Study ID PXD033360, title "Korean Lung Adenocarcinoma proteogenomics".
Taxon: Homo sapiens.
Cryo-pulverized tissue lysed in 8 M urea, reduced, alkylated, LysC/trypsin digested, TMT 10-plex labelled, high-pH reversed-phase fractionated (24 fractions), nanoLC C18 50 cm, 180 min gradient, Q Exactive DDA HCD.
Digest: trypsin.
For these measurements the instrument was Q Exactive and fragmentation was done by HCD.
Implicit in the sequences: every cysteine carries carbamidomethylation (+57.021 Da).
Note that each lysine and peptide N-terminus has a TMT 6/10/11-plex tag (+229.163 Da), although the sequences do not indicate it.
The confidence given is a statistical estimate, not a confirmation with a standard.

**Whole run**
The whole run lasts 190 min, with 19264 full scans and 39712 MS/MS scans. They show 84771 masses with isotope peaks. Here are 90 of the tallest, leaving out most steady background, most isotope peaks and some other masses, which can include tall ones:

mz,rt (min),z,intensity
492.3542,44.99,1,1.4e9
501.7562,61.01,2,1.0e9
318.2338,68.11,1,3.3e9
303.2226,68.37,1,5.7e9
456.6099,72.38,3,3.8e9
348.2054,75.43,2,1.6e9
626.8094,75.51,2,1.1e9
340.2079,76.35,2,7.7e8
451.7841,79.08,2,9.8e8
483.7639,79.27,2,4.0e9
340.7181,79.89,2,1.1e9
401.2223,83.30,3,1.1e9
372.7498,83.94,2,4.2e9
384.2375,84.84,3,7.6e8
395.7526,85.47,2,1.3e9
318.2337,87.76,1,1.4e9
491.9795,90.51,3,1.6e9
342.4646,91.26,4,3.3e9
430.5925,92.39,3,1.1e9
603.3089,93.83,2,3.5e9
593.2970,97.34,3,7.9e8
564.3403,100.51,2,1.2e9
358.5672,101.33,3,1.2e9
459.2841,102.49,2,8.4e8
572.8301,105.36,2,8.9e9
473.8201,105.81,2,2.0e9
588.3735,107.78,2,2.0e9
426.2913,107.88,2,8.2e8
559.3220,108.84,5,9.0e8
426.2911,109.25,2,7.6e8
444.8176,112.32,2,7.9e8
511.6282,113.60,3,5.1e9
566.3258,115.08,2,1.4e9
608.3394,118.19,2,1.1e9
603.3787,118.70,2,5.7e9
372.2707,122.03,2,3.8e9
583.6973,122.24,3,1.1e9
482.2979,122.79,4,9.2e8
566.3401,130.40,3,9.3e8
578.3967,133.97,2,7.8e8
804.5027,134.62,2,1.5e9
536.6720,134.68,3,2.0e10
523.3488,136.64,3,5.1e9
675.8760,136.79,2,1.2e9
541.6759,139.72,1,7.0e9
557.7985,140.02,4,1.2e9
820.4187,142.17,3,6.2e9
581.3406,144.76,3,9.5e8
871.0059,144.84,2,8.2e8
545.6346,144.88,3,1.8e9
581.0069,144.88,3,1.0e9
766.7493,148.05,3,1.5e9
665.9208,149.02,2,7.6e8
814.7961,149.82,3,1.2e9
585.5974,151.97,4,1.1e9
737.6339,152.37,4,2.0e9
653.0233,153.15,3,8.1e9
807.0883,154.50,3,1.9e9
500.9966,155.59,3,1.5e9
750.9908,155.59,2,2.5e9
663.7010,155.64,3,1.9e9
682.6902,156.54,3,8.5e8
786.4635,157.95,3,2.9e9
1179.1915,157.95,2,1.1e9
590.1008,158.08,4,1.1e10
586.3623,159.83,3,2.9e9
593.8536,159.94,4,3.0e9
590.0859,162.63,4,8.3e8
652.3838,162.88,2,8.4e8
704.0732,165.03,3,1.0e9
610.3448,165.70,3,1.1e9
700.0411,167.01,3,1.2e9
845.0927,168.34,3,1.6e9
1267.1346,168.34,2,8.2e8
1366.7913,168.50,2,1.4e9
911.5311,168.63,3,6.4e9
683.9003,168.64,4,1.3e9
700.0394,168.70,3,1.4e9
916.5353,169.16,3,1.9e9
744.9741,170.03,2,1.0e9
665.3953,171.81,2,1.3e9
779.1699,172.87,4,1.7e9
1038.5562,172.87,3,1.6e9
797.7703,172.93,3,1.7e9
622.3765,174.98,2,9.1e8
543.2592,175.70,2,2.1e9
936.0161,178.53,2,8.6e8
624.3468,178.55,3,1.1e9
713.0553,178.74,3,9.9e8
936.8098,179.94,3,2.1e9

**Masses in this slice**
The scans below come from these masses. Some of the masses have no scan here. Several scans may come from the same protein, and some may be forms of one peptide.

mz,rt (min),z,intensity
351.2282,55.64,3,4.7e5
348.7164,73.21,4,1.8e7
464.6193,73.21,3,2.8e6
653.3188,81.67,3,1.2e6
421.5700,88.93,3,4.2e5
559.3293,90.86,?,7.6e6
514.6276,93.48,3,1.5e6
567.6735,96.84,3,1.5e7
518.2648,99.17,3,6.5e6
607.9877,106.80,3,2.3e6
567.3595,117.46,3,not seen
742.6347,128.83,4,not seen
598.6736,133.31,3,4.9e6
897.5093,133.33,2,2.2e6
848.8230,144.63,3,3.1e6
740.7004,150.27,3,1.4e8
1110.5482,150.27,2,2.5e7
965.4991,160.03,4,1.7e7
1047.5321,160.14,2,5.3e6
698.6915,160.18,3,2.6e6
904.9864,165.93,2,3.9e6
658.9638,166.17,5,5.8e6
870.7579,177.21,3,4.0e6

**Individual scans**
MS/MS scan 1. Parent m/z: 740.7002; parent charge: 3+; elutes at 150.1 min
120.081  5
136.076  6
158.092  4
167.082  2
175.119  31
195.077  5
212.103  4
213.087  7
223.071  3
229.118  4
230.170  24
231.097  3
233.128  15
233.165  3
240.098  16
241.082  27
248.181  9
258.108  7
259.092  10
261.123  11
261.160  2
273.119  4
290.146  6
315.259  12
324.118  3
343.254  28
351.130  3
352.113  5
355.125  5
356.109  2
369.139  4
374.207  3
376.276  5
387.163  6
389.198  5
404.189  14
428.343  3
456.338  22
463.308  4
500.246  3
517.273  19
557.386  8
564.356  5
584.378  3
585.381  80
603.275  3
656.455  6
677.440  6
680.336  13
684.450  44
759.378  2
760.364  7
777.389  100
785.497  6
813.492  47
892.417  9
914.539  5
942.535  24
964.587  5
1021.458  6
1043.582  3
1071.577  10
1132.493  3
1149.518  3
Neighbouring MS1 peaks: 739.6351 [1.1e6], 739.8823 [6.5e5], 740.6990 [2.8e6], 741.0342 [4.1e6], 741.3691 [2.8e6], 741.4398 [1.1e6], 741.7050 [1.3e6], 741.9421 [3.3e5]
Sequence: IIEVEEEQEDPYLNDR (99%)
From: Fibulin-1 (FBLN1, P23142)
Ions assigned:
120.081  5 = none
136.076  6 = immonium Y
158.092  4 = y1-NH3+
167.082  2 = none
175.119  31 = y1+
195.077  5 = none
212.103  4 = none
213.087  7 = int(DP)
223.071  3 = none
229.118  4 = int(EV)
230.170  24 = tag ion
231.097  3 = int(EE-CO)
233.128  15 = int(PY-CO)
233.165  3 = none
240.098  16 = int(EQ-H2O)
241.082  27 = int(EE-H2O)
248.181  9 = none
258.108  7 = int(EQ)
259.092  10 = int(EE)
261.123  11 = int(PY)
261.160  2 = none
273.119  4 = y2-NH3+
290.146  6 = y2+
315.259  12 = a1+
324.118  3 = none
343.254  28 = b1+
351.130  3 = none
352.113  5 = none
355.125  5 = none
356.109  2 = none
369.139  4 = none
374.207  3 = int(PYL)
376.276  5 = none
387.163  6 = y3-NH3+
389.198  5 = y6++
404.189  14 = y3+
428.343  3 = a2+
456.338  22 = b2+
463.308  4 = none
500.246  3 = y4-NH3+
517.273  19 = y4+
557.386  8 = a3+
564.356  5 = none
584.378  3 = none
585.381  80 = b3+
603.275  3 = int(PYLND)
656.455  6 = a4+
677.440  6 = none
680.336  13 = y5+
684.450  44 = b4+
759.378  2 = y6-H2O+
760.364  7 = y6-NH3+
777.389  100 = y6+
785.497  6 = a5+
813.492  47 = b5+
892.417  9 = y7+
914.539  5 = a6+
942.535  24 = b6+
964.587  5 = none
1021.458  6 = y8+
1043.582  3 = a7+
1071.577  10 = b7+
1132.493  3 = y9-NH3+
1149.518  3 = y9+

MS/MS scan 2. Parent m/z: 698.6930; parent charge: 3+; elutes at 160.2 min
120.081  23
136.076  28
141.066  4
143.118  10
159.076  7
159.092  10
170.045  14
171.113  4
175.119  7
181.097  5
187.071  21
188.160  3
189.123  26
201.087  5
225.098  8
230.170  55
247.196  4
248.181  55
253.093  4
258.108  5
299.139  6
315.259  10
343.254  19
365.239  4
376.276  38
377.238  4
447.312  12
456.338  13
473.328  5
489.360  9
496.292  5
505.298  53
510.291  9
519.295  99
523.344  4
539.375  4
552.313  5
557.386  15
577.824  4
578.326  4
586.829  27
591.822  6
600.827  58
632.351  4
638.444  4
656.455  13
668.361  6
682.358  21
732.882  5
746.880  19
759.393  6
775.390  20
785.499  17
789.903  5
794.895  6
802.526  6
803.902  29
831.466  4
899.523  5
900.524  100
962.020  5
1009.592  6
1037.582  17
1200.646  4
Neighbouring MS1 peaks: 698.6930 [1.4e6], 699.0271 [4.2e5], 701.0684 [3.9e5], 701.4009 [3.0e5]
Sequence: ILTVEDHYYEGGIGEAV (99%)
From: Transketolase (TKT, P29401)
Ions assigned:
120.081  23 = none
136.076  28 = immonium Y
141.066  4 = none
143.118  10 = none
159.076  7 = int(EG-CO)
159.092  10 = none
170.045  14 = none
171.113  4 = y2-H2O+
175.119  7 = none
181.097  5 = none
187.071  21 = int(EG)
188.160  3 = none
189.123  26 = y2+
201.087  5 = int(EA)
225.098  8 = int(DH-CO)
230.170  55 = tag ion
247.196  4 = none
248.181  55 = none
253.093  4 = int(DH)
258.108  5 = int(GEA)
299.139  6 = none
315.259  10 = a1+
343.254  19 = b1+
365.239  4 = none
376.276  38 = none
377.238  4 = none
447.312  12 = none
456.338  13 = b2+
473.328  5 = none
489.360  9 = none
496.292  5 = none
505.298  53 = none
510.291  9 = b7-H2O++
519.295  99 = b7++
523.344  4 = none
539.375  4 = b3-H2O+
552.313  5 = none
557.386  15 = b3+
577.824  4 = none
578.326  4 = none
586.829  27 = none
591.822  6 = b8-H2O++
600.827  58 = b8++
632.351  4 = none
638.444  4 = b4-H2O+
656.455  13 = b4+
668.361  6 = none
682.358  21 = b9++
732.882  5 = none
746.880  19 = b10++
759.393  6 = none
775.390  20 = b11++
785.499  17 = b5+
789.903  5 = none
794.895  6 = b12-H2O++
802.526  6 = none
803.902  29 = b12++
831.466  4 = none
899.523  5 = none
900.524  100 = b6+
962.020  5 = none
1009.592  6 = a7+
1037.582  17 = b7+
1200.646  4 = b8+

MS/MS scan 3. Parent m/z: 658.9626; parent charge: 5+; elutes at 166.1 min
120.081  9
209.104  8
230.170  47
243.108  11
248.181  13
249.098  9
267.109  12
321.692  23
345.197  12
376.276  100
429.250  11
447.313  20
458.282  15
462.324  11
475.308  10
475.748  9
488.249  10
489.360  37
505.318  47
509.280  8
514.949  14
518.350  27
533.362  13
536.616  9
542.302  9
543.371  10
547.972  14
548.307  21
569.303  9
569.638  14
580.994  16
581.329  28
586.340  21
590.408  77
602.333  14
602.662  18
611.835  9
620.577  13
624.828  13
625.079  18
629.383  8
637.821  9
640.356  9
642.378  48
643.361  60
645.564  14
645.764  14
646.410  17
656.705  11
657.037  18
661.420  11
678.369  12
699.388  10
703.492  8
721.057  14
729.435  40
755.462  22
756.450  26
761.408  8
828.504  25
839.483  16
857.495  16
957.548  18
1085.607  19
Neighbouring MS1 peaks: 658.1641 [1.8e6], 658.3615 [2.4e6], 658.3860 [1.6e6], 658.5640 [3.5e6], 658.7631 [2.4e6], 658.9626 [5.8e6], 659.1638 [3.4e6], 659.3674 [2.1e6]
Sequence: DLQGLTVEHAIDSFREGETM(+15.99)ILTLK (99%)
From: U4/U6.U5 tri-snRNP-associated protein 1 (SART1, O43290)
Ions assigned:
120.081  9 = immonium F
209.104  8 = none
230.170  47 = tag ion
243.108  11 = none
248.181  13 = none
249.098  9 = none
267.109  12 = none
321.692  23 = none
345.197  12 = b1+
376.276  100 = y1+
429.250  11 = none
447.313  20 = none
458.282  15 = b2+
462.324  11 = none
475.308  10 = none
475.748  9 = none
488.249  10 = none
489.360  37 = y2+
505.318  47 = none
509.280  8 = none
514.949  14 = none
518.350  27 = none
533.362  13 = none
536.616  9 = none
542.302  9 = none
543.371  10 = none
547.972  14 = none
548.307  21 = none
569.303  9 = none
569.638  14 = none
580.994  16 = none
581.329  28 = none
586.340  21 = b3+
590.408  77 = y3+
602.333  14 = none
602.662  18 = none
611.835  9 = b9++
620.577  13 = none
624.828  13 = none
625.079  18 = none
629.383  8 = none
637.821  9 = none
640.356  9 = none
642.378  48 = none
643.361  60 = b4+
645.564  14 = none
645.764  14 = none
646.410  17 = none
656.705  11 = none
657.037  18 = none
661.420  11 = none
678.369  12 = none
699.388  10 = none
703.492  8 = y4+
721.057  14 = none
729.435  40 = none
755.462  22 = none
756.450  26 = b5+
761.408  8 = b12++
828.504  25 = none
839.483  16 = b6-H2O+
857.495  16 = b6+
957.548  18 = none
1085.607  19 = b8+

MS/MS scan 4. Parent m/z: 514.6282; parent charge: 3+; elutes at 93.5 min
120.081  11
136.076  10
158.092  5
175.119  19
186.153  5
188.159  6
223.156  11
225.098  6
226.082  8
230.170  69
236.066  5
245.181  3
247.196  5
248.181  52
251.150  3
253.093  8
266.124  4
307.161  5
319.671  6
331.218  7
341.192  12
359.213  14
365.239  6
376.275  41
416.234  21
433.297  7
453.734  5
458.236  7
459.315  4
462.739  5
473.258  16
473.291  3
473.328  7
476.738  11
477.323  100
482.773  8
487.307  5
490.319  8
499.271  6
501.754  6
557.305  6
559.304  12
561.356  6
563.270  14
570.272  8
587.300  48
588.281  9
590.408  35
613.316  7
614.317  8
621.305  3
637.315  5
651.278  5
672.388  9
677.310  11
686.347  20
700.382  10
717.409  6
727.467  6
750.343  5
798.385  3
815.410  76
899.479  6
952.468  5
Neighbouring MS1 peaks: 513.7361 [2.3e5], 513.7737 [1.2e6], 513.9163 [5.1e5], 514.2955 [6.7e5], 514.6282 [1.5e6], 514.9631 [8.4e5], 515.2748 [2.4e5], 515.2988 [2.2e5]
Sequence: ENNIDHITK (99%)
From: Acyl-CoA-binding domain-containing protein 6 (ACBD6, Q9BR61)
Ions assigned:
120.081  11 = none
136.076  10 = none
158.092  5 = none
175.119  19 = none
186.153  5 = none
188.159  6 = none
223.156  11 = int(HI-CO)
225.098  6 = int(DH-CO)
226.082  8 = none
230.170  69 = tag ion
236.066  5 = none
245.181  3 = none
247.196  5 = none
248.181  52 = none
251.150  3 = int(HI)
253.093  8 = int(DH)
266.124  4 = none
307.161  5 = none
319.671  6 = none
331.218  7 = a1+
341.192  12 = none
359.213  14 = b1+
365.239  6 = none
376.275  41 = y1+
416.234  21 = none
433.297  7 = none
453.734  5 = none
458.236  7 = none
459.315  4 = y2-H2O+
462.739  5 = none
473.258  16 = b2+
473.291  3 = none
473.328  7 = none
476.738  11 = b6++
477.323  100 = y2+
482.773  8 = none
487.307  5 = none
490.319  8 = none
499.271  6 = none
501.754  6 = none
557.305  6 = none
559.304  12 = a3+
561.356  6 = none
563.270  14 = none
570.272  8 = b3-NH3+
587.300  48 = b3+
588.281  9 = none
590.408  35 = y3+
613.316  7 = none
614.317  8 = none
621.305  3 = none
637.315  5 = none
651.278  5 = none
672.388  9 = a4+
677.310  11 = none
686.347  20 = none
700.382  10 = b4+
717.409  6 = none
727.467  6 = y4+
750.343  5 = none
798.385  3 = b5-NH3+
815.410  76 = b5+
899.479  6 = none
952.468  5 = b6+

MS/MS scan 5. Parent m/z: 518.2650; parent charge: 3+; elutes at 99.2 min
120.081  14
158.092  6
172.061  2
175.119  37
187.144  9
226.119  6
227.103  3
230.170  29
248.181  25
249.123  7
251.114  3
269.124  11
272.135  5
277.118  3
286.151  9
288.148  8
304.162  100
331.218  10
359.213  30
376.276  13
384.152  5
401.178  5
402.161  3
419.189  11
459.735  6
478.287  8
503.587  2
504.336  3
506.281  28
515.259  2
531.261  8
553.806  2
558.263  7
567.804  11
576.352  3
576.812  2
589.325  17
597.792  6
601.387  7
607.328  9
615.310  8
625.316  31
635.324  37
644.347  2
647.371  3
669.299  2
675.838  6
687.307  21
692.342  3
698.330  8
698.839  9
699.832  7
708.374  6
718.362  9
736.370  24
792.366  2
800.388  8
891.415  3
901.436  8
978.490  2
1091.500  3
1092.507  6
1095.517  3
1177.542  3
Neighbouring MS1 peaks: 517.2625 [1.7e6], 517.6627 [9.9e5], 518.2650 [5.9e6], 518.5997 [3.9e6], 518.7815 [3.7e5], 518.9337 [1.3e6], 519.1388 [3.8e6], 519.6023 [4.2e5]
Sequence: EFETIERDER (99%)
From: Cleavage and polyadenylation specificity factor subunit 1 (CPSF1, Q10570)
Ions assigned:
120.081  14 = immonium F
158.092  6 = y1-NH3+
172.061  2 = none
175.119  37 = y1+
187.144  9 = none
226.119  6 = none
227.103  3 = none
230.170  29 = tag ion
248.181  25 = none
249.123  7 = int(FE-CO)
251.114  3 = none
269.124  11 = none
272.135  5 = int(RD)
277.118  3 = int(FE)
286.151  9 = y2-H2O+
288.148  8 = y4++
304.162  100 = y2+
331.218  10 = a1+
359.213  30 = b1+
376.276  13 = none
384.152  5 = none
401.178  5 = y3-H2O+
402.161  3 = y3-NH3+
419.189  11 = y3+
459.735  6 = y7++
478.287  8 = a2+
503.587  2 = none
504.336  3 = none
506.281  28 = b2+
515.259  2 = none
531.261  8 = none
553.806  2 = none
558.263  7 = y4-NH3+
567.804  11 = b7++
576.352  3 = none
576.812  2 = none
589.325  17 = none
597.792  6 = y9++
601.387  7 = none
607.328  9 = a3+
615.310  8 = none
625.316  31 = b8++
635.324  37 = b3+
644.347  2 = none
647.371  3 = none
669.299  2 = none
675.838  6 = none
687.307  21 = y5-NH3+
692.342  3 = none
698.330  8 = none
698.839  9 = none
699.832  7 = none
708.374  6 = a4+
718.362  9 = b4-H2O+
736.370  24 = b4+
792.366  2 = none
800.388  8 = y6-NH3+
891.415  3 = none
901.436  8 = y7-NH3+
978.490  2 = b6+
1091.500  3 = none
1092.507  6 = none
1095.517  3 = none
1177.542  3 = y9-NH3+

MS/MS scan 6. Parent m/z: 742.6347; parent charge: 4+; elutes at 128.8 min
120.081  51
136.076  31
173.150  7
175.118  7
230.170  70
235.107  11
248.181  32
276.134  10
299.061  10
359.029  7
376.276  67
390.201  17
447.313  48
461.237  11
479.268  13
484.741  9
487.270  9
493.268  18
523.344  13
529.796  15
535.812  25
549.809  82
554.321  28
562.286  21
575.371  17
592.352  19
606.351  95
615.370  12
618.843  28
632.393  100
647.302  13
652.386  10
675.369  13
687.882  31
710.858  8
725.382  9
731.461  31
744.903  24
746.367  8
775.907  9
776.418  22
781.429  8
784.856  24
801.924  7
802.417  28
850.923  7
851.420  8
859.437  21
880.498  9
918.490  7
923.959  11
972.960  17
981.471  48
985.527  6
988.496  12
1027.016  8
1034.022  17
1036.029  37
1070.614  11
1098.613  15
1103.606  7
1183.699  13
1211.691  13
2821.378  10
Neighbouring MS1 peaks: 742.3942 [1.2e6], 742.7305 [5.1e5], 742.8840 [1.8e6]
Sequence: TSRPENAIIYNN(+0.98)NEDFQVGQAK (55%); alternatively TSRPENAIIYNNN(+0.98)EDFQVGQAK (40%)
From: Transketolase (TKT, P29401)
Ions assigned, taking the likeliest candidate:
120.081  51 = immonium F
136.076  31 = immonium Y
173.150  7 = none
175.118  7 = none
230.170  70 = tag ion
235.107  11 = none
248.181  32 = none
276.134  10 = int(FQ)
299.061  10 = none
359.029  7 = none
376.276  67 = y1+
390.201  17 = none
447.313  48 = y2+
461.237  11 = none
479.268  13 = none
484.741  9 = none
487.270  9 = none
493.268  18 = b7++
523.344  13 = none
529.796  15 = none
535.812  25 = none
549.809  82 = b8++
554.321  28 = none
562.286  21 = none
575.371  17 = y3+
592.352  19 = none
606.351  95 = b9++
615.370  12 = y4-NH3+
618.843  28 = none
632.393  100 = y4+
647.302  13 = none
652.386  10 = none
675.369  13 = none
687.882  31 = b10++
710.858  8 = none
725.382  9 = none
731.461  31 = y5+
744.903  24 = b11++
746.367  8 = none
775.907  9 = none
776.418  22 = none
781.429  8 = none
784.856  24 = none
801.924  7 = none
802.417  28 = b12++
850.923  7 = b13-NH3++
851.420  8 = b13-NH3++ iso1
859.437  21 = b13++
880.498  9 = none
918.490  7 = none
923.959  11 = b14++
972.960  17 = b15-NH3++
981.471  48 = b15++
985.527  6 = b7+
988.496  12 = none
1027.016  8 = none
1034.022  17 = none
1036.029  37 = none
1070.614  11 = a8+
1098.613  15 = b8+
1103.606  7 = y8-H2O+
1183.699  13 = a9+
1211.691  13 = b9+
2821.378  10 = none

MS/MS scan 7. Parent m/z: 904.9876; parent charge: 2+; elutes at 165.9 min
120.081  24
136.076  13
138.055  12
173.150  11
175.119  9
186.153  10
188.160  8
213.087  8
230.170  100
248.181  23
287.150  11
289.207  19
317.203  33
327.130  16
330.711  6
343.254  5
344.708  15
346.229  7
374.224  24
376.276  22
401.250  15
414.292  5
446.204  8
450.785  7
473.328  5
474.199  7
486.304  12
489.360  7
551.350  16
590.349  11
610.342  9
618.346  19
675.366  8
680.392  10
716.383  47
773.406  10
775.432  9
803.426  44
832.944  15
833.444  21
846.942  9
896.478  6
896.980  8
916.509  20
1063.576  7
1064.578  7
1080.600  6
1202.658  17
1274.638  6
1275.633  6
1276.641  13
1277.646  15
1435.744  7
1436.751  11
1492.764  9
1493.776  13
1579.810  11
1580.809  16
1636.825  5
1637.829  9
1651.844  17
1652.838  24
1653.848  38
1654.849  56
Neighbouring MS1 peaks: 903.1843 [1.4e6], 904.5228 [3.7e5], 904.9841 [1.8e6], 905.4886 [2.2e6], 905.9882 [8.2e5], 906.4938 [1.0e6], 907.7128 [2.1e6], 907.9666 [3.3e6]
Sequence: none found

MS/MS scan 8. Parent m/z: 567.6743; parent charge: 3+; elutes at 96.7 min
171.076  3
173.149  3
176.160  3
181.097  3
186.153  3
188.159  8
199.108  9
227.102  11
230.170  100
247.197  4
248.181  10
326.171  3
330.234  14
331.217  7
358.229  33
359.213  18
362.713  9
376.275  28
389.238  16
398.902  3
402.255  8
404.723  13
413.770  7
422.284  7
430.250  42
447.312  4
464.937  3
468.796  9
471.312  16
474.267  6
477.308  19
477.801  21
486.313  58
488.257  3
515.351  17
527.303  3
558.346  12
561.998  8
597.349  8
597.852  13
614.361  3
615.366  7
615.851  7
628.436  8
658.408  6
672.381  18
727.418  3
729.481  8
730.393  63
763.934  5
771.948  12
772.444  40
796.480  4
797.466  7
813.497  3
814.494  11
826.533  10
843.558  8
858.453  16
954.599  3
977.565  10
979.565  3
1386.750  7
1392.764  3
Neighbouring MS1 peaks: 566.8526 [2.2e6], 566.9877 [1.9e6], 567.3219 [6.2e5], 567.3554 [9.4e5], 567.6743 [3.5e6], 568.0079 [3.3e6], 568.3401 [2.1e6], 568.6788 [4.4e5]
Sequence: QLSGDQPTIRK (99%)
From: Calcineurin B homologous protein 3 (TESC, Q96BS2)
Ions assigned:
171.076  3 = none
173.149  3 = none
176.160  3 = none
181.097  3 = int(PT-H2O)
186.153  3 = none
188.159  8 = none
199.108  9 = int(PT)
227.102  11 = none
230.170  100 = tag ion
247.197  4 = none
248.181  10 = none
326.171  3 = none
330.234  14 = a1+
331.217  7 = none
358.229  33 = b1+
359.213  18 = none
362.713  9 = none
376.275  28 = y1+
389.238  16 = none
398.902  3 = none
402.255  8 = none
404.723  13 = none
413.770  7 = y5-NH3++
422.284  7 = y5++
430.250  42 = none
447.312  4 = none
464.937  3 = none
468.796  9 = none
471.312  16 = b2+
474.267  6 = none
477.308  19 = y6-H2O++
477.801  21 = y6-NH3++
486.313  58 = y6++
488.257  3 = none
515.351  17 = y2-NH3+
527.303  3 = none
558.346  12 = b3+
561.998  8 = precursor-NH3+++
597.349  8 = b4-H2O+
597.852  13 = none
614.361  3 = none
615.366  7 = b4+
615.851  7 = y9++
628.436  8 = y3-NH3+
658.408  6 = none
672.381  18 = none
727.418  3 = none
729.481  8 = y4-NH3+
730.393  63 = b5+
763.934  5 = none
771.948  12 = none
772.444  40 = none
796.480  4 = none
797.466  7 = none
813.497  3 = none
814.494  11 = none
826.533  10 = y5-NH3+
843.558  8 = y5+
858.453  16 = b6+
954.599  3 = y6-NH3+
977.565  10 = none
979.565  3 = none
1386.750  7 = none
1392.764  3 = none

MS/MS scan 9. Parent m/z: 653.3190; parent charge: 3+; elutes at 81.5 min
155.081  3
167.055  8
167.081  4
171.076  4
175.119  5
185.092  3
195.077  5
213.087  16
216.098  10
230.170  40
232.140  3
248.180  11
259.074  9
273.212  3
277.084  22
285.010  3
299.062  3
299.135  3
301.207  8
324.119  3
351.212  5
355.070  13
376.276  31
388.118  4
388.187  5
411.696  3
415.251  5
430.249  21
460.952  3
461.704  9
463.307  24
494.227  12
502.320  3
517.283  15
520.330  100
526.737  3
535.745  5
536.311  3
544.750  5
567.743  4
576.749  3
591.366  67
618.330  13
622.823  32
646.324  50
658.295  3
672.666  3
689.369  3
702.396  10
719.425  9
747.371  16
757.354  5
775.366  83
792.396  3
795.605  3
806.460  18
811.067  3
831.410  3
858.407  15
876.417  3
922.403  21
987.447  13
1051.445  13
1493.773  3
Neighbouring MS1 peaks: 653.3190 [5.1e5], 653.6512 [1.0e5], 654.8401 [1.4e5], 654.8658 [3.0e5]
Sequence: AESEEM(+15.99)ETSQAGSK (99%)
From: Heat shock 70 kDa protein 4 (HSPA4, P34932)
Ions assigned:
155.081  3 = none
167.055  8 = none
167.081  4 = none
171.076  4 = none
175.119  5 = none
185.092  3 = none
195.077  5 = none
213.087  16 = none
216.098  10 = int(SQ)
230.170  40 = tag ion
232.140  3 = none
248.180  11 = none
259.074  9 = int(EM(+15.99)-H2O)
273.212  3 = a1+
277.084  22 = int(EM(+15.99))
285.010  3 = none
299.062  3 = none
299.135  3 = none
301.207  8 = b1+
324.119  3 = none
351.212  5 = y5-H2O++
355.070  13 = none
376.276  31 = y1+
388.118  4 = none
388.187  5 = none
411.696  3 = none
415.251  5 = none
430.249  21 = b2+
460.952  3 = none
461.704  9 = none
463.307  24 = y2+
494.227  12 = none
502.320  3 = y3-H2O+
517.283  15 = b3+
520.330  100 = y3+
526.737  3 = none
535.745  5 = none
536.311  3 = none
544.750  5 = none
567.743  4 = none
576.749  3 = none
591.366  67 = y4+
618.330  13 = a4+
622.823  32 = none
646.324  50 = b4+
658.295  3 = none
672.666  3 = none
689.369  3 = none
702.396  10 = y5-NH3+
719.425  9 = y5+
747.371  16 = a5+
757.354  5 = b5-H2O+
775.366  83 = b5+
792.396  3 = none
795.605  3 = none
806.460  18 = y6+
811.067  3 = none
831.410  3 = none
858.407  15 = b6-CH4SO+
876.417  3 = none
922.403  21 = b6+
987.447  13 = b7-CH4SO+
1051.445  13 = b7+
1493.773  3 = none

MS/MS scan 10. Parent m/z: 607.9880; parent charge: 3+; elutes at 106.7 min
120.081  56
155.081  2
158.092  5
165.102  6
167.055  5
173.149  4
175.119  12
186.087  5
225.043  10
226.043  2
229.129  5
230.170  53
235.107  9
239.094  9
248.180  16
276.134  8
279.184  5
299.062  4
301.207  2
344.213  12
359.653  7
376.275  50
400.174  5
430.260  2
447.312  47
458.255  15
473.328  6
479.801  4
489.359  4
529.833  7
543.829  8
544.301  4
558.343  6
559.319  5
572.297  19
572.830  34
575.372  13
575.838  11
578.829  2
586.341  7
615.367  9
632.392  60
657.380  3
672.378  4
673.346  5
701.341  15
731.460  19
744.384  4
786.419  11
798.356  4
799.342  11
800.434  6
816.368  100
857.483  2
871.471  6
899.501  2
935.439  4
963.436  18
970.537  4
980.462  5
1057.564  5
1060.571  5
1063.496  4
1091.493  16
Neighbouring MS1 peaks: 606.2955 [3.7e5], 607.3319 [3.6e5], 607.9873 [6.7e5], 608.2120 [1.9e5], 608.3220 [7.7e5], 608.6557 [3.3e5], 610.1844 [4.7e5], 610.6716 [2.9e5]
Sequence: NNNEDFQVGQAK (99%)
From: Transketolase (TKT, P29401)
Ions assigned:
120.081  56 = immonium F
155.081  2 = none
158.092  5 = int(GQ-CO)
165.102  6 = none
167.055  5 = none
173.149  4 = none
175.119  12 = none
186.087  5 = int(GQ)
225.043  10 = none
226.043  2 = none
229.129  5 = none
230.170  53 = tag ion
235.107  9 = none
239.094  9 = none
248.180  16 = none
276.134  8 = int(FQ)
279.184  5 = none
299.062  4 = none
301.207  2 = none
344.213  12 = b1+
359.653  7 = none
376.275  50 = y1+
400.174  5 = none
430.260  2 = y6++
447.312  47 = y2+
458.255  15 = b2+
473.328  6 = none
479.801  4 = none
489.359  4 = none
529.833  7 = none
543.829  8 = none
544.301  4 = a3+
558.343  6 = y3-NH3+
559.319  5 = none
572.297  19 = b3+
572.830  34 = none
575.372  13 = y3+
575.838  11 = none
578.829  2 = none
586.341  7 = none
615.367  9 = y4-NH3+
632.392  60 = y4+
657.380  3 = none
672.378  4 = none
673.346  5 = a4+
701.341  15 = b4+
731.460  19 = y5+
744.384  4 = none
786.419  11 = none
798.356  4 = b5-H2O+
799.342  11 = b5-NH3+
800.434  6 = none
816.368  100 = b5+
857.483  2 = none
871.471  6 = none
899.501  2 = none
935.439  4 = a6+
963.436  18 = b6+
970.537  4 = none
980.462  5 = none
1057.564  5 = none
1060.571  5 = none
1063.496  4 = a7+
1091.493  16 = b7+

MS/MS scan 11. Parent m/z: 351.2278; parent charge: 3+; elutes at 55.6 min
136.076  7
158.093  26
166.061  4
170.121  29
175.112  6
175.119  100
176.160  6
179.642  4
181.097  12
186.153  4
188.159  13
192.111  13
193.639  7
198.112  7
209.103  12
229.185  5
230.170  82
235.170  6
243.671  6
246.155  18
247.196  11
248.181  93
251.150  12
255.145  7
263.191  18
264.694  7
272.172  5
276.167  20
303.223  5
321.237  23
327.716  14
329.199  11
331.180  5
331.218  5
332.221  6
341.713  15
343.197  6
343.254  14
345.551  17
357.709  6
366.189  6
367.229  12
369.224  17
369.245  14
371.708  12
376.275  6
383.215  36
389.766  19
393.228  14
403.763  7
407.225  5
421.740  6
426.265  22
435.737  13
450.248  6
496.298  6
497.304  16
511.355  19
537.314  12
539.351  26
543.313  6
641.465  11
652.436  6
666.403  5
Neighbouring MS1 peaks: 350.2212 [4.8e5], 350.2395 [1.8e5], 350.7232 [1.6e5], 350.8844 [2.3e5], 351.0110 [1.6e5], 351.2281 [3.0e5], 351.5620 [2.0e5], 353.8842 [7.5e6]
Sequence: RGIIHAR (98%)
From: Cyclin-dependent kinase 2-associated protein 1 (CDK2AP1, O14519) (or a close relative)
Ions assigned:
136.076  7 = none
158.093  26 = y1-NH3+
166.061  4 = none
170.121  29 = none
175.112  6 = none
175.119  100 = y1+
176.160  6 = none
179.642  4 = none
181.097  12 = none
186.153  4 = none
188.159  13 = none
192.111  13 = y3++
193.639  7 = b1++
198.112  7 = none
209.103  12 = none
229.185  5 = none
230.170  82 = tag ion
235.170  6 = none
243.671  6 = none
246.155  18 = y2+
247.196  11 = none
248.181  93 = none
251.150  12 = none
255.145  7 = none
263.191  18 = none
264.694  7 = none
272.172  5 = none
276.167  20 = none
303.223  5 = none
321.237  23 = none
327.716  14 = none
329.199  11 = none
331.180  5 = none
331.218  5 = none
332.221  6 = none
341.713  15 = none
343.197  6 = none
343.254  14 = none
345.551  17 = precursor-NH3+++
357.709  6 = none
366.189  6 = y3-NH3+
367.229  12 = none
369.224  17 = none
369.245  14 = none
371.708  12 = none
376.275  6 = none
383.215  36 = y3+
389.766  19 = none
393.228  14 = none
403.763  7 = b5++
407.225  5 = none
421.740  6 = none
426.265  22 = b2-NH3+
435.737  13 = none
450.248  6 = none
496.298  6 = y4+
497.304  16 = none
511.355  19 = none
537.314  12 = none
539.351  26 = b3-NH3+
543.313  6 = none
641.465  11 = none
652.436  6 = b4-NH3+
666.403  5 = y6+

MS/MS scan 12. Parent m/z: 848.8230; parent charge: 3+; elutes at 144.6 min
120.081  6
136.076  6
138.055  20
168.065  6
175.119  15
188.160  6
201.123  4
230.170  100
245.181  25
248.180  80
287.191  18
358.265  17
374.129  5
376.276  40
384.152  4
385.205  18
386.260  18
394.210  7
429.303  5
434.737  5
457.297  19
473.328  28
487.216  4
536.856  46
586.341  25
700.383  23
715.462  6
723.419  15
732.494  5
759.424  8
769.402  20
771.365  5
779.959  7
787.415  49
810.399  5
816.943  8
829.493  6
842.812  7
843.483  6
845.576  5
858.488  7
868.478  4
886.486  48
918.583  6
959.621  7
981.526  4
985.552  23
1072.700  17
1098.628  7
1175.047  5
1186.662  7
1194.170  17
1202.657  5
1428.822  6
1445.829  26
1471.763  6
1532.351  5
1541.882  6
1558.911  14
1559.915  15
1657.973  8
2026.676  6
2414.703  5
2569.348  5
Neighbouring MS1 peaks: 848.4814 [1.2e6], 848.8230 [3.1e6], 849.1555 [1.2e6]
Sequence: GVAENSVVISNGDINLSLRK at M+1 (99%)
From: Coilin (COIL, P38432)
Ions assigned:
120.081  6 = none
136.076  6 = none
138.055  20 = none
168.065  6 = none
175.119  15 = none
188.160  6 = none
201.123  4 = int(IS)
230.170  100 = tag ion
245.181  25 = none
248.180  80 = none
287.191  18 = b1+
358.265  17 = a2+
374.129  5 = int(SNGD)
376.276  40 = y1+
384.152  4 = none
385.205  18 = none
386.260  18 = b2+
394.210  7 = none
429.303  5 = a3+
434.737  5 = none
457.297  19 = b3+
473.328  28 = none
487.216  4 = none
536.856  46 = y7++
586.341  25 = b4+
700.383  23 = b5+
715.462  6 = y4-NH3+
723.419  15 = y11++
732.494  5 = y4+
759.424  8 = a6+
769.402  20 = b6-H2O+
771.365  5 = none
779.959  7 = y12++
787.415  49 = b6+
810.399  5 = none
816.943  8 = none
829.493  6 = y13++
842.812  7 = precursor-NH3+++
843.483  6 = none
845.576  5 = y5+
858.488  7 = a7+
868.478  4 = b7-H2O+
886.486  48 = b7+
918.583  6 = none
959.621  7 = y6+
981.526  4 = none
985.552  23 = b8+
1072.700  17 = y7+
1098.628  7 = b9+
1175.047  5 = none
1186.662  7 = none
1194.170  17 = none
1202.657  5 = none
1428.822  6 = none
1445.829  26 = y11+
1471.763  6 = b13+
1532.351  5 = none
1541.882  6 = y12-NH3+
1558.911  14 = y12+
1559.915  15 = y12+ iso1
1657.973  8 = y13+
2026.676  6 = none
2414.703  5 = none
2569.348  5 = none

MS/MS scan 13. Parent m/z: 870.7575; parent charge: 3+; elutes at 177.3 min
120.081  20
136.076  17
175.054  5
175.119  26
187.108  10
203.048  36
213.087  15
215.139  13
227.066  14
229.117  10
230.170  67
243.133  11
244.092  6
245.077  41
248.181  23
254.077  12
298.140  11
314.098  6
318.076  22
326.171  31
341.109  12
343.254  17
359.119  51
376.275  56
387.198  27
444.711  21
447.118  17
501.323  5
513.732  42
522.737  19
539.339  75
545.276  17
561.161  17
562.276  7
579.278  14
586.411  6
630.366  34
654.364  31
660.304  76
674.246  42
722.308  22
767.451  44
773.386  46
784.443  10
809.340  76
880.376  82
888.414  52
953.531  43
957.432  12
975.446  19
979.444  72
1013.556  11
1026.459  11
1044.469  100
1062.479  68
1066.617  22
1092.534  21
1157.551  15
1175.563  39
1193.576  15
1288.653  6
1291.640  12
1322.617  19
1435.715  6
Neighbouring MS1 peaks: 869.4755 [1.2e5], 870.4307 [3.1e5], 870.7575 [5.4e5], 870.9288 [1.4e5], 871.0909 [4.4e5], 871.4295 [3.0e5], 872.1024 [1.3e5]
Sequence: AEDDIDSSILETLVASCCNLR (99%)
From: F-box/LRR-repeat protein 18 (FBXL18, Q96ME1)
Ions assigned:
120.081  20 = none
136.076  17 = none
175.054  5 = none
175.119  26 = y1+
187.108  10 = none
203.048  36 = none
213.087  15 = none
215.139  13 = int(TL)
227.066  14 = int(ED-H2O)
229.117  10 = int(DI)
230.170  67 = tag ion
243.133  11 = int(LE)
244.092  6 = none
245.077  41 = int(ED)
248.181  23 = none
254.077  12 = none
298.140  11 = none
314.098  6 = none
318.076  22 = none
326.171  31 = none
341.109  12 = none
343.254  17 = none
359.119  51 = none
376.275  56 = none
387.198  27 = none
444.711  21 = none
447.118  17 = none
501.323  5 = none
513.732  42 = none
522.737  19 = none
539.339  75 = none
545.276  17 = b3+
561.161  17 = none
562.276  7 = y4+
579.278  14 = none
586.411  6 = none
630.366  34 = none
654.364  31 = none
660.304  76 = b4+
674.246  42 = none
722.308  22 = y5+
767.451  44 = none
773.386  46 = b5+
784.443  10 = none
809.340  76 = y6+
880.376  82 = y7+
888.414  52 = b6+
953.531  43 = none
957.432  12 = b7-H2O+
975.446  19 = b7+
979.444  72 = y8+
1013.556  11 = none
1026.459  11 = none
1044.469  100 = b8-H2O+
1062.479  68 = b8+
1066.617  22 = none
1092.534  21 = y9+
1157.551  15 = b9-H2O+
1175.563  39 = b9+
1193.576  15 = y10+
1288.653  6 = b10+
1291.640  12 = none
1322.617  19 = y11+
1435.715  6 = y12+

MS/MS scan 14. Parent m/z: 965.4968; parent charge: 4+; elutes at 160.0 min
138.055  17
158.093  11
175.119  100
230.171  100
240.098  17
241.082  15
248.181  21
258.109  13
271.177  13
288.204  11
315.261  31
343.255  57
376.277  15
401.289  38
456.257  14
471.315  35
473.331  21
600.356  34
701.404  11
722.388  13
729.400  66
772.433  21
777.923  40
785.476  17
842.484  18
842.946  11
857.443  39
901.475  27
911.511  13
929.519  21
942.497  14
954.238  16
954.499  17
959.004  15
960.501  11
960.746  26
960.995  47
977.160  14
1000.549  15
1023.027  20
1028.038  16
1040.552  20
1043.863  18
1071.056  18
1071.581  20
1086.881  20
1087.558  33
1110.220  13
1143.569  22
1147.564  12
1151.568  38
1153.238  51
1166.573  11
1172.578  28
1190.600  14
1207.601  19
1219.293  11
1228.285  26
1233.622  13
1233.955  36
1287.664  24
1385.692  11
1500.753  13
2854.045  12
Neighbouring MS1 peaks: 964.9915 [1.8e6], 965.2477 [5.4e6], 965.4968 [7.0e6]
Sequence: LQEELSAATDRICSLQEEQQQLREQNELIR at M+2 (98%)
From: RUN and FYVE domain-containing protein 1 (RUFY1, Q96T51)
Ions assigned:
138.055  17 = none
158.093  11 = y1-NH3+
175.119  100 = y1+
230.171  100 = tag ion
240.098  17 = int(QE-H2O)
241.082  15 = none
248.181  21 = none
258.109  13 = int(QE)
271.177  13 = y2-NH3+
288.204  11 = y2+
315.261  31 = a1+
343.255  57 = b1+
376.277  15 = none
401.289  38 = y3+
456.257  14 = none
471.315  35 = b2+
473.331  21 = none
600.356  34 = b3+
701.404  11 = a4+
722.388  13 = b11++
729.400  66 = b4+
772.433  21 = y6+
777.923  40 = y12++
785.476  17 = none
842.484  18 = b5+
842.946  11 = none
857.443  39 = y20+++
901.475  27 = y7+
911.511  13 = b6-H2O+
929.519  21 = b6+
942.497  14 = none
954.238  16 = none
954.499  17 = none
959.004  15 = b15++
960.501  11 = precursor-H2O++++
960.746  26 = precursor-NH3++++
960.995  47 = precursor-NH3++++ iso1
977.160  14 = none
1000.549  15 = b7+
1023.027  20 = b16++
1028.038  16 = none
1040.552  20 = y8-NH3+
1043.863  18 = none
1071.056  18 = y17++
1071.581  20 = b8+
1086.881  20 = none
1087.558  33 = b17++
1110.220  13 = none
1143.569  22 = b18-NH3++
1147.564  12 = none
1151.568  38 = none
1153.238  51 = none
1166.573  11 = none
1172.578  28 = none
1190.600  14 = b28+++
1207.601  19 = y19++
1219.293  11 = none
1228.285  26 = b29+++
1233.622  13 = none
1233.955  36 = none
1287.664  24 = b10+
1385.692  11 = none
1500.753  13 = none
2854.045  12 = none

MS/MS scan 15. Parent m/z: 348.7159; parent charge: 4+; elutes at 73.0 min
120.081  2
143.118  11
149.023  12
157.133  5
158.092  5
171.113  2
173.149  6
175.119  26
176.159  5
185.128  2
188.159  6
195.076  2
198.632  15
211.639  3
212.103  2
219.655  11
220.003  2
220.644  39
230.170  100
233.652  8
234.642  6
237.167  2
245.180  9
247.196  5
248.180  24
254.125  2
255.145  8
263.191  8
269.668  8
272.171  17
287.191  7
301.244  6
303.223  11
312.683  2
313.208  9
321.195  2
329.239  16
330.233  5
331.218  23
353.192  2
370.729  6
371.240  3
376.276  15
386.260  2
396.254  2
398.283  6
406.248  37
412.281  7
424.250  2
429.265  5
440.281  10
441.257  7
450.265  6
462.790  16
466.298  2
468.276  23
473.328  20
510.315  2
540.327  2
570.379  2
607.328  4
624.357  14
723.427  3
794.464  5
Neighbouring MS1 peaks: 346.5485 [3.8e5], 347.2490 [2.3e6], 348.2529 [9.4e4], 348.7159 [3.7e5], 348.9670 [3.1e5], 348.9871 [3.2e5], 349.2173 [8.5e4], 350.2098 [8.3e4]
Sequence: THLAVNRVPR (99%)
From: Transketolase (TKT, P29401)
Ions assigned:
120.081  2 = none
143.118  11 = none
149.023  12 = none
157.133  5 = none
158.092  5 = y1-NH3+
171.113  2 = none
173.149  6 = none
175.119  26 = y1+
176.159  5 = none
185.128  2 = none
188.159  6 = none
195.076  2 = none
198.632  15 = none
211.639  3 = none
212.103  2 = none
219.655  11 = none
220.003  2 = none
220.644  39 = none
230.170  100 = tag ion
233.652  8 = none
234.642  6 = b2++
237.167  2 = none
245.180  9 = none
247.196  5 = none
248.180  24 = none
254.125  2 = none
255.145  8 = y2-NH3+
263.191  8 = none
269.668  8 = none
272.171  17 = y2+
287.191  7 = none
301.244  6 = none
303.223  11 = a1+
312.683  2 = y5-NH3++
313.208  9 = none
321.195  2 = y5++
329.239  16 = none
330.233  5 = none
331.218  23 = b1+
353.192  2 = none
370.729  6 = y6++
371.240  3 = y3+
376.276  15 = none
386.260  2 = none
396.254  2 = none
398.283  6 = none
406.248  37 = y7++
412.281  7 = none
424.250  2 = b6-H2O++
429.265  5 = none
440.281  10 = a2+
441.257  7 = int(AVNR)
450.265  6 = b2-H2O+
462.790  16 = y8++
466.298  2 = none
468.276  23 = b2+
473.328  20 = none
510.315  2 = y4-NH3+
540.327  2 = none
570.379  2 = none
607.328  4 = none
624.357  14 = y5-NH3+
723.427  3 = y6-NH3+
794.464  5 = y7-NH3+

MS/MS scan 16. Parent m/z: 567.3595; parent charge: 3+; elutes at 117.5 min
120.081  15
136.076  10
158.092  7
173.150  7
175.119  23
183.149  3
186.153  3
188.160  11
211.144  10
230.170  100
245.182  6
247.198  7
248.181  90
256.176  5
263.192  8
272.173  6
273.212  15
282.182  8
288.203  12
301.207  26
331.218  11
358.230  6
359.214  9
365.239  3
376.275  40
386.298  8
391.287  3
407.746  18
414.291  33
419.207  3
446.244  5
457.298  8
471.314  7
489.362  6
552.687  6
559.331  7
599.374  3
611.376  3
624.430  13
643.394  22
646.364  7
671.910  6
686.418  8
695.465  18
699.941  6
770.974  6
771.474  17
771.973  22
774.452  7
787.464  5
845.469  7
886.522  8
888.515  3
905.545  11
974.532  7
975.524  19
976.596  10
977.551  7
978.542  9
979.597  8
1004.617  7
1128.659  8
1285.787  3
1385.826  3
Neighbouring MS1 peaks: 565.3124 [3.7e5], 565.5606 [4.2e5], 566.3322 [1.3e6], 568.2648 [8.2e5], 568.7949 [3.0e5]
Sequence: ALPLAVTTGNRK at M+1 (99%)
From: SH3 domain and tetratricopeptide repeat-containing protein 1 (SH3TC1, Q8TE82)
Ions assigned:
120.081  15 = none
136.076  10 = none
158.092  7 = none
173.150  7 = none
175.119  23 = none
183.149  3 = none
186.153  3 = none
188.160  11 = none
211.144  10 = none
230.170  100 = tag ion
245.182  6 = none
247.198  7 = none
248.181  90 = none
256.176  5 = none
263.192  8 = none
272.173  6 = none
273.212  15 = a1+
282.182  8 = int(PLA)
288.203  12 = none
301.207  26 = b1+
331.218  11 = none
358.230  6 = none
359.214  9 = none
365.239  3 = none
376.275  40 = y1+
386.298  8 = a2+
391.287  3 = none
407.746  18 = none
414.291  33 = b2+
419.207  3 = none
446.244  5 = none
457.298  8 = none
471.314  7 = none
489.362  6 = none
552.687  6 = none
559.331  7 = none
599.374  3 = none
611.376  3 = none
624.430  13 = b4+
643.394  22 = y10++
646.364  7 = none
671.910  6 = none
686.418  8 = y4-NH3+
695.465  18 = b5+
699.941  6 = y11++
770.974  6 = none
771.474  17 = none
771.973  22 = none
774.452  7 = none
787.464  5 = y5-NH3+
845.469  7 = none
886.522  8 = none
888.515  3 = y6-NH3+
905.545  11 = y6+
974.532  7 = none
975.524  19 = none
976.596  10 = none
977.551  7 = none
978.542  9 = none
979.597  8 = none
1004.617  7 = y7+
1128.659  8 = none
1285.787  3 = y10+
1385.826  3 = none

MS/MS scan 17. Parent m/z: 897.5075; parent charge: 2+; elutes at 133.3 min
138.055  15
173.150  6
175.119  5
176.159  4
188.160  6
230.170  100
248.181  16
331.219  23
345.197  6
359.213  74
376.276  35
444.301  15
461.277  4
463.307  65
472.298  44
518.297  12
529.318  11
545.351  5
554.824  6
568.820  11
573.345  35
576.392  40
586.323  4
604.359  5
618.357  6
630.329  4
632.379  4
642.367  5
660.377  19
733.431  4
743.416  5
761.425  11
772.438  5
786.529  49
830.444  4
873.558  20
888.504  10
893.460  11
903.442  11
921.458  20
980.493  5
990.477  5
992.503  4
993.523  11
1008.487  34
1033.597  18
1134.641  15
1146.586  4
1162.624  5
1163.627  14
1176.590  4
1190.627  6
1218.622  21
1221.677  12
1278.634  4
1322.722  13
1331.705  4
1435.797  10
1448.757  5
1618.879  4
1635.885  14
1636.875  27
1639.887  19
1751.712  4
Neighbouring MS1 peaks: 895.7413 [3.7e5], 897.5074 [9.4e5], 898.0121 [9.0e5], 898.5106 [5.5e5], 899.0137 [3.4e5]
Sequence: ELTSTCSPIISK (99%)
From: Heat shock 70 kDa protein 4 (HSPA4, P34932)
Ions assigned:
138.055  15 = none
173.150  6 = none
175.119  5 = none
176.159  4 = none
188.160  6 = none
230.170  100 = tag ion
248.181  16 = none
331.219  23 = a1+
345.197  6 = none
359.213  74 = b1+
376.276  35 = y1+
444.301  15 = a2+
461.277  4 = none
463.307  65 = y2+
472.298  44 = b2+
518.297  12 = none
529.318  11 = none
545.351  5 = a3+
554.824  6 = none
568.820  11 = none
573.345  35 = b3+
576.392  40 = y3+
586.323  4 = none
604.359  5 = none
618.357  6 = none
630.329  4 = none
632.379  4 = a4+
642.367  5 = b4-H2O+
660.377  19 = b4+
733.431  4 = a5+
743.416  5 = b5-H2O+
761.425  11 = b5+
772.438  5 = none
786.529  49 = y5+
830.444  4 = none
873.558  20 = y6+
888.504  10 = precursor-H2O++
893.460  11 = a6+
903.442  11 = b6-H2O+
921.458  20 = b6+
980.493  5 = a7+
990.477  5 = b7-H2O+
992.503  4 = none
993.523  11 = none
1008.487  34 = b7+
1033.597  18 = y7+
1134.641  15 = y8+
1146.586  4 = none
1162.624  5 = none
1163.627  14 = none
1176.590  4 = none
1190.627  6 = a9+
1218.622  21 = b9+
1221.677  12 = y9+
1278.634  4 = none
1322.722  13 = y10+
1331.705  4 = b10+
1435.797  10 = y11+
1448.757  5 = none
1618.879  4 = none
1635.885  14 = none
1636.875  27 = none
1639.887  19 = none
1751.712  4 = none

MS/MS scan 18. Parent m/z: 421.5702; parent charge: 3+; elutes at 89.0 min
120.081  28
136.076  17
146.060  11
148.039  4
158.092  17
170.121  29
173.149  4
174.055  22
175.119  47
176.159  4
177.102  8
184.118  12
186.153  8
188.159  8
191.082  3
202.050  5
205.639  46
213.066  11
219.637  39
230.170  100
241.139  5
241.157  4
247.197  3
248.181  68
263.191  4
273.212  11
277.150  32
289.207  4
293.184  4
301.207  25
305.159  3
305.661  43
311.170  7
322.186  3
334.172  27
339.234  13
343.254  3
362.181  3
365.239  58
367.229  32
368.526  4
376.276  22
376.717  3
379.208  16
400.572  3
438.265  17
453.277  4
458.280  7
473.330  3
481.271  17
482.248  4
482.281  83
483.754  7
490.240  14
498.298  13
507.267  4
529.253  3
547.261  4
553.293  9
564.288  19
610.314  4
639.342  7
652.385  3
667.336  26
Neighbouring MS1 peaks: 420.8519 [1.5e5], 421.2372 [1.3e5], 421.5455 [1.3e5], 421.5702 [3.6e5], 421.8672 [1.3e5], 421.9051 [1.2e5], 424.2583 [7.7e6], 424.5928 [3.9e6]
Sequence: unassigned

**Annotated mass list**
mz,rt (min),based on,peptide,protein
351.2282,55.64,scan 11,RGIIHAR,CDK2AP1 (or a close relative)
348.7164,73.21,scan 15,THLAVNRVPR,TKT
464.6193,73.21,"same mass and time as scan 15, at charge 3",THLAVNRVPR,TKT
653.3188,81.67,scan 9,AESEEM(+15.99)ETSQAGSK,HSPA4
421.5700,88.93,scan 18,unknown,-
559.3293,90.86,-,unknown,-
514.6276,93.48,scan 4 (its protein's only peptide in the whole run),ENNIDHITK,ACBD6 (rests on one peptide)
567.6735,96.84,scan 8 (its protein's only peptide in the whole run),QLSGDQPTIRK,TESC (rests on one peptide)
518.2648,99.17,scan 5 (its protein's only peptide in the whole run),EFETIERDER,CPSF1 (rests on one peptide)
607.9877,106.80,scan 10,NNNEDFQVGQAK,TKT
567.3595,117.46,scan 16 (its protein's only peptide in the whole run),ALPLAVTTGNRK at M+1,SH3TC1 (rests on one peptide)
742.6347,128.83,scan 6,TSRPENAIIYNN(+0.98)NEDFQVGQAK (site uncertain),TKT
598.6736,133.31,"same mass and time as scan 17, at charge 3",ELTSTCSPIISK,HSPA4
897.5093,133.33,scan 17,ELTSTCSPIISK,HSPA4
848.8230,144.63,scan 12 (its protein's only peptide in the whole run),GVAENSVVISNGDINLSLRK at M+1,COIL (rests on one peptide)
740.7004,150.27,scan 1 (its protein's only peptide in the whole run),IIEVEEEQEDPYLNDR,FBLN1 (rests on one peptide)
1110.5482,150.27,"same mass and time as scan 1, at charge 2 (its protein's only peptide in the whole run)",IIEVEEEQEDPYLNDR,FBLN1 (rests on one peptide)
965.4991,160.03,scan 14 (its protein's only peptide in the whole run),LQEELSAATDRICSLQEEQQQLREQNELIR at M+2,RUFY1 (rests on one peptide)
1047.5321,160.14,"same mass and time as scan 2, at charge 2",ILTVEDHYYEGGIGEAV,TKT
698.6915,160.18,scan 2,ILTVEDHYYEGGIGEAV,TKT
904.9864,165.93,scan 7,unknown,-
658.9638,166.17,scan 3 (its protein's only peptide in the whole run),DLQGLTVEHAIDSFREGETM(+15.99)ILTLK,SART1 (rests on one peptide)
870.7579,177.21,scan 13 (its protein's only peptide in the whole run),AEDDIDSSILETLVASCCNLR,FBXL18 (rests on one peptide)

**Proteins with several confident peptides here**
- Scans 2, 6, 10 and 15: 4 peptides of Transketolase (TKT, P29401). These scans cover residues 472-493, 556-572 and 585-594 of its 623 residues.
- Scans 9 and 17: 2 peptides of Heat shock 70 kDa protein 4 (HSPA4, P34932). These scans cover residues 544-557 and 774-785 of its 840 residues.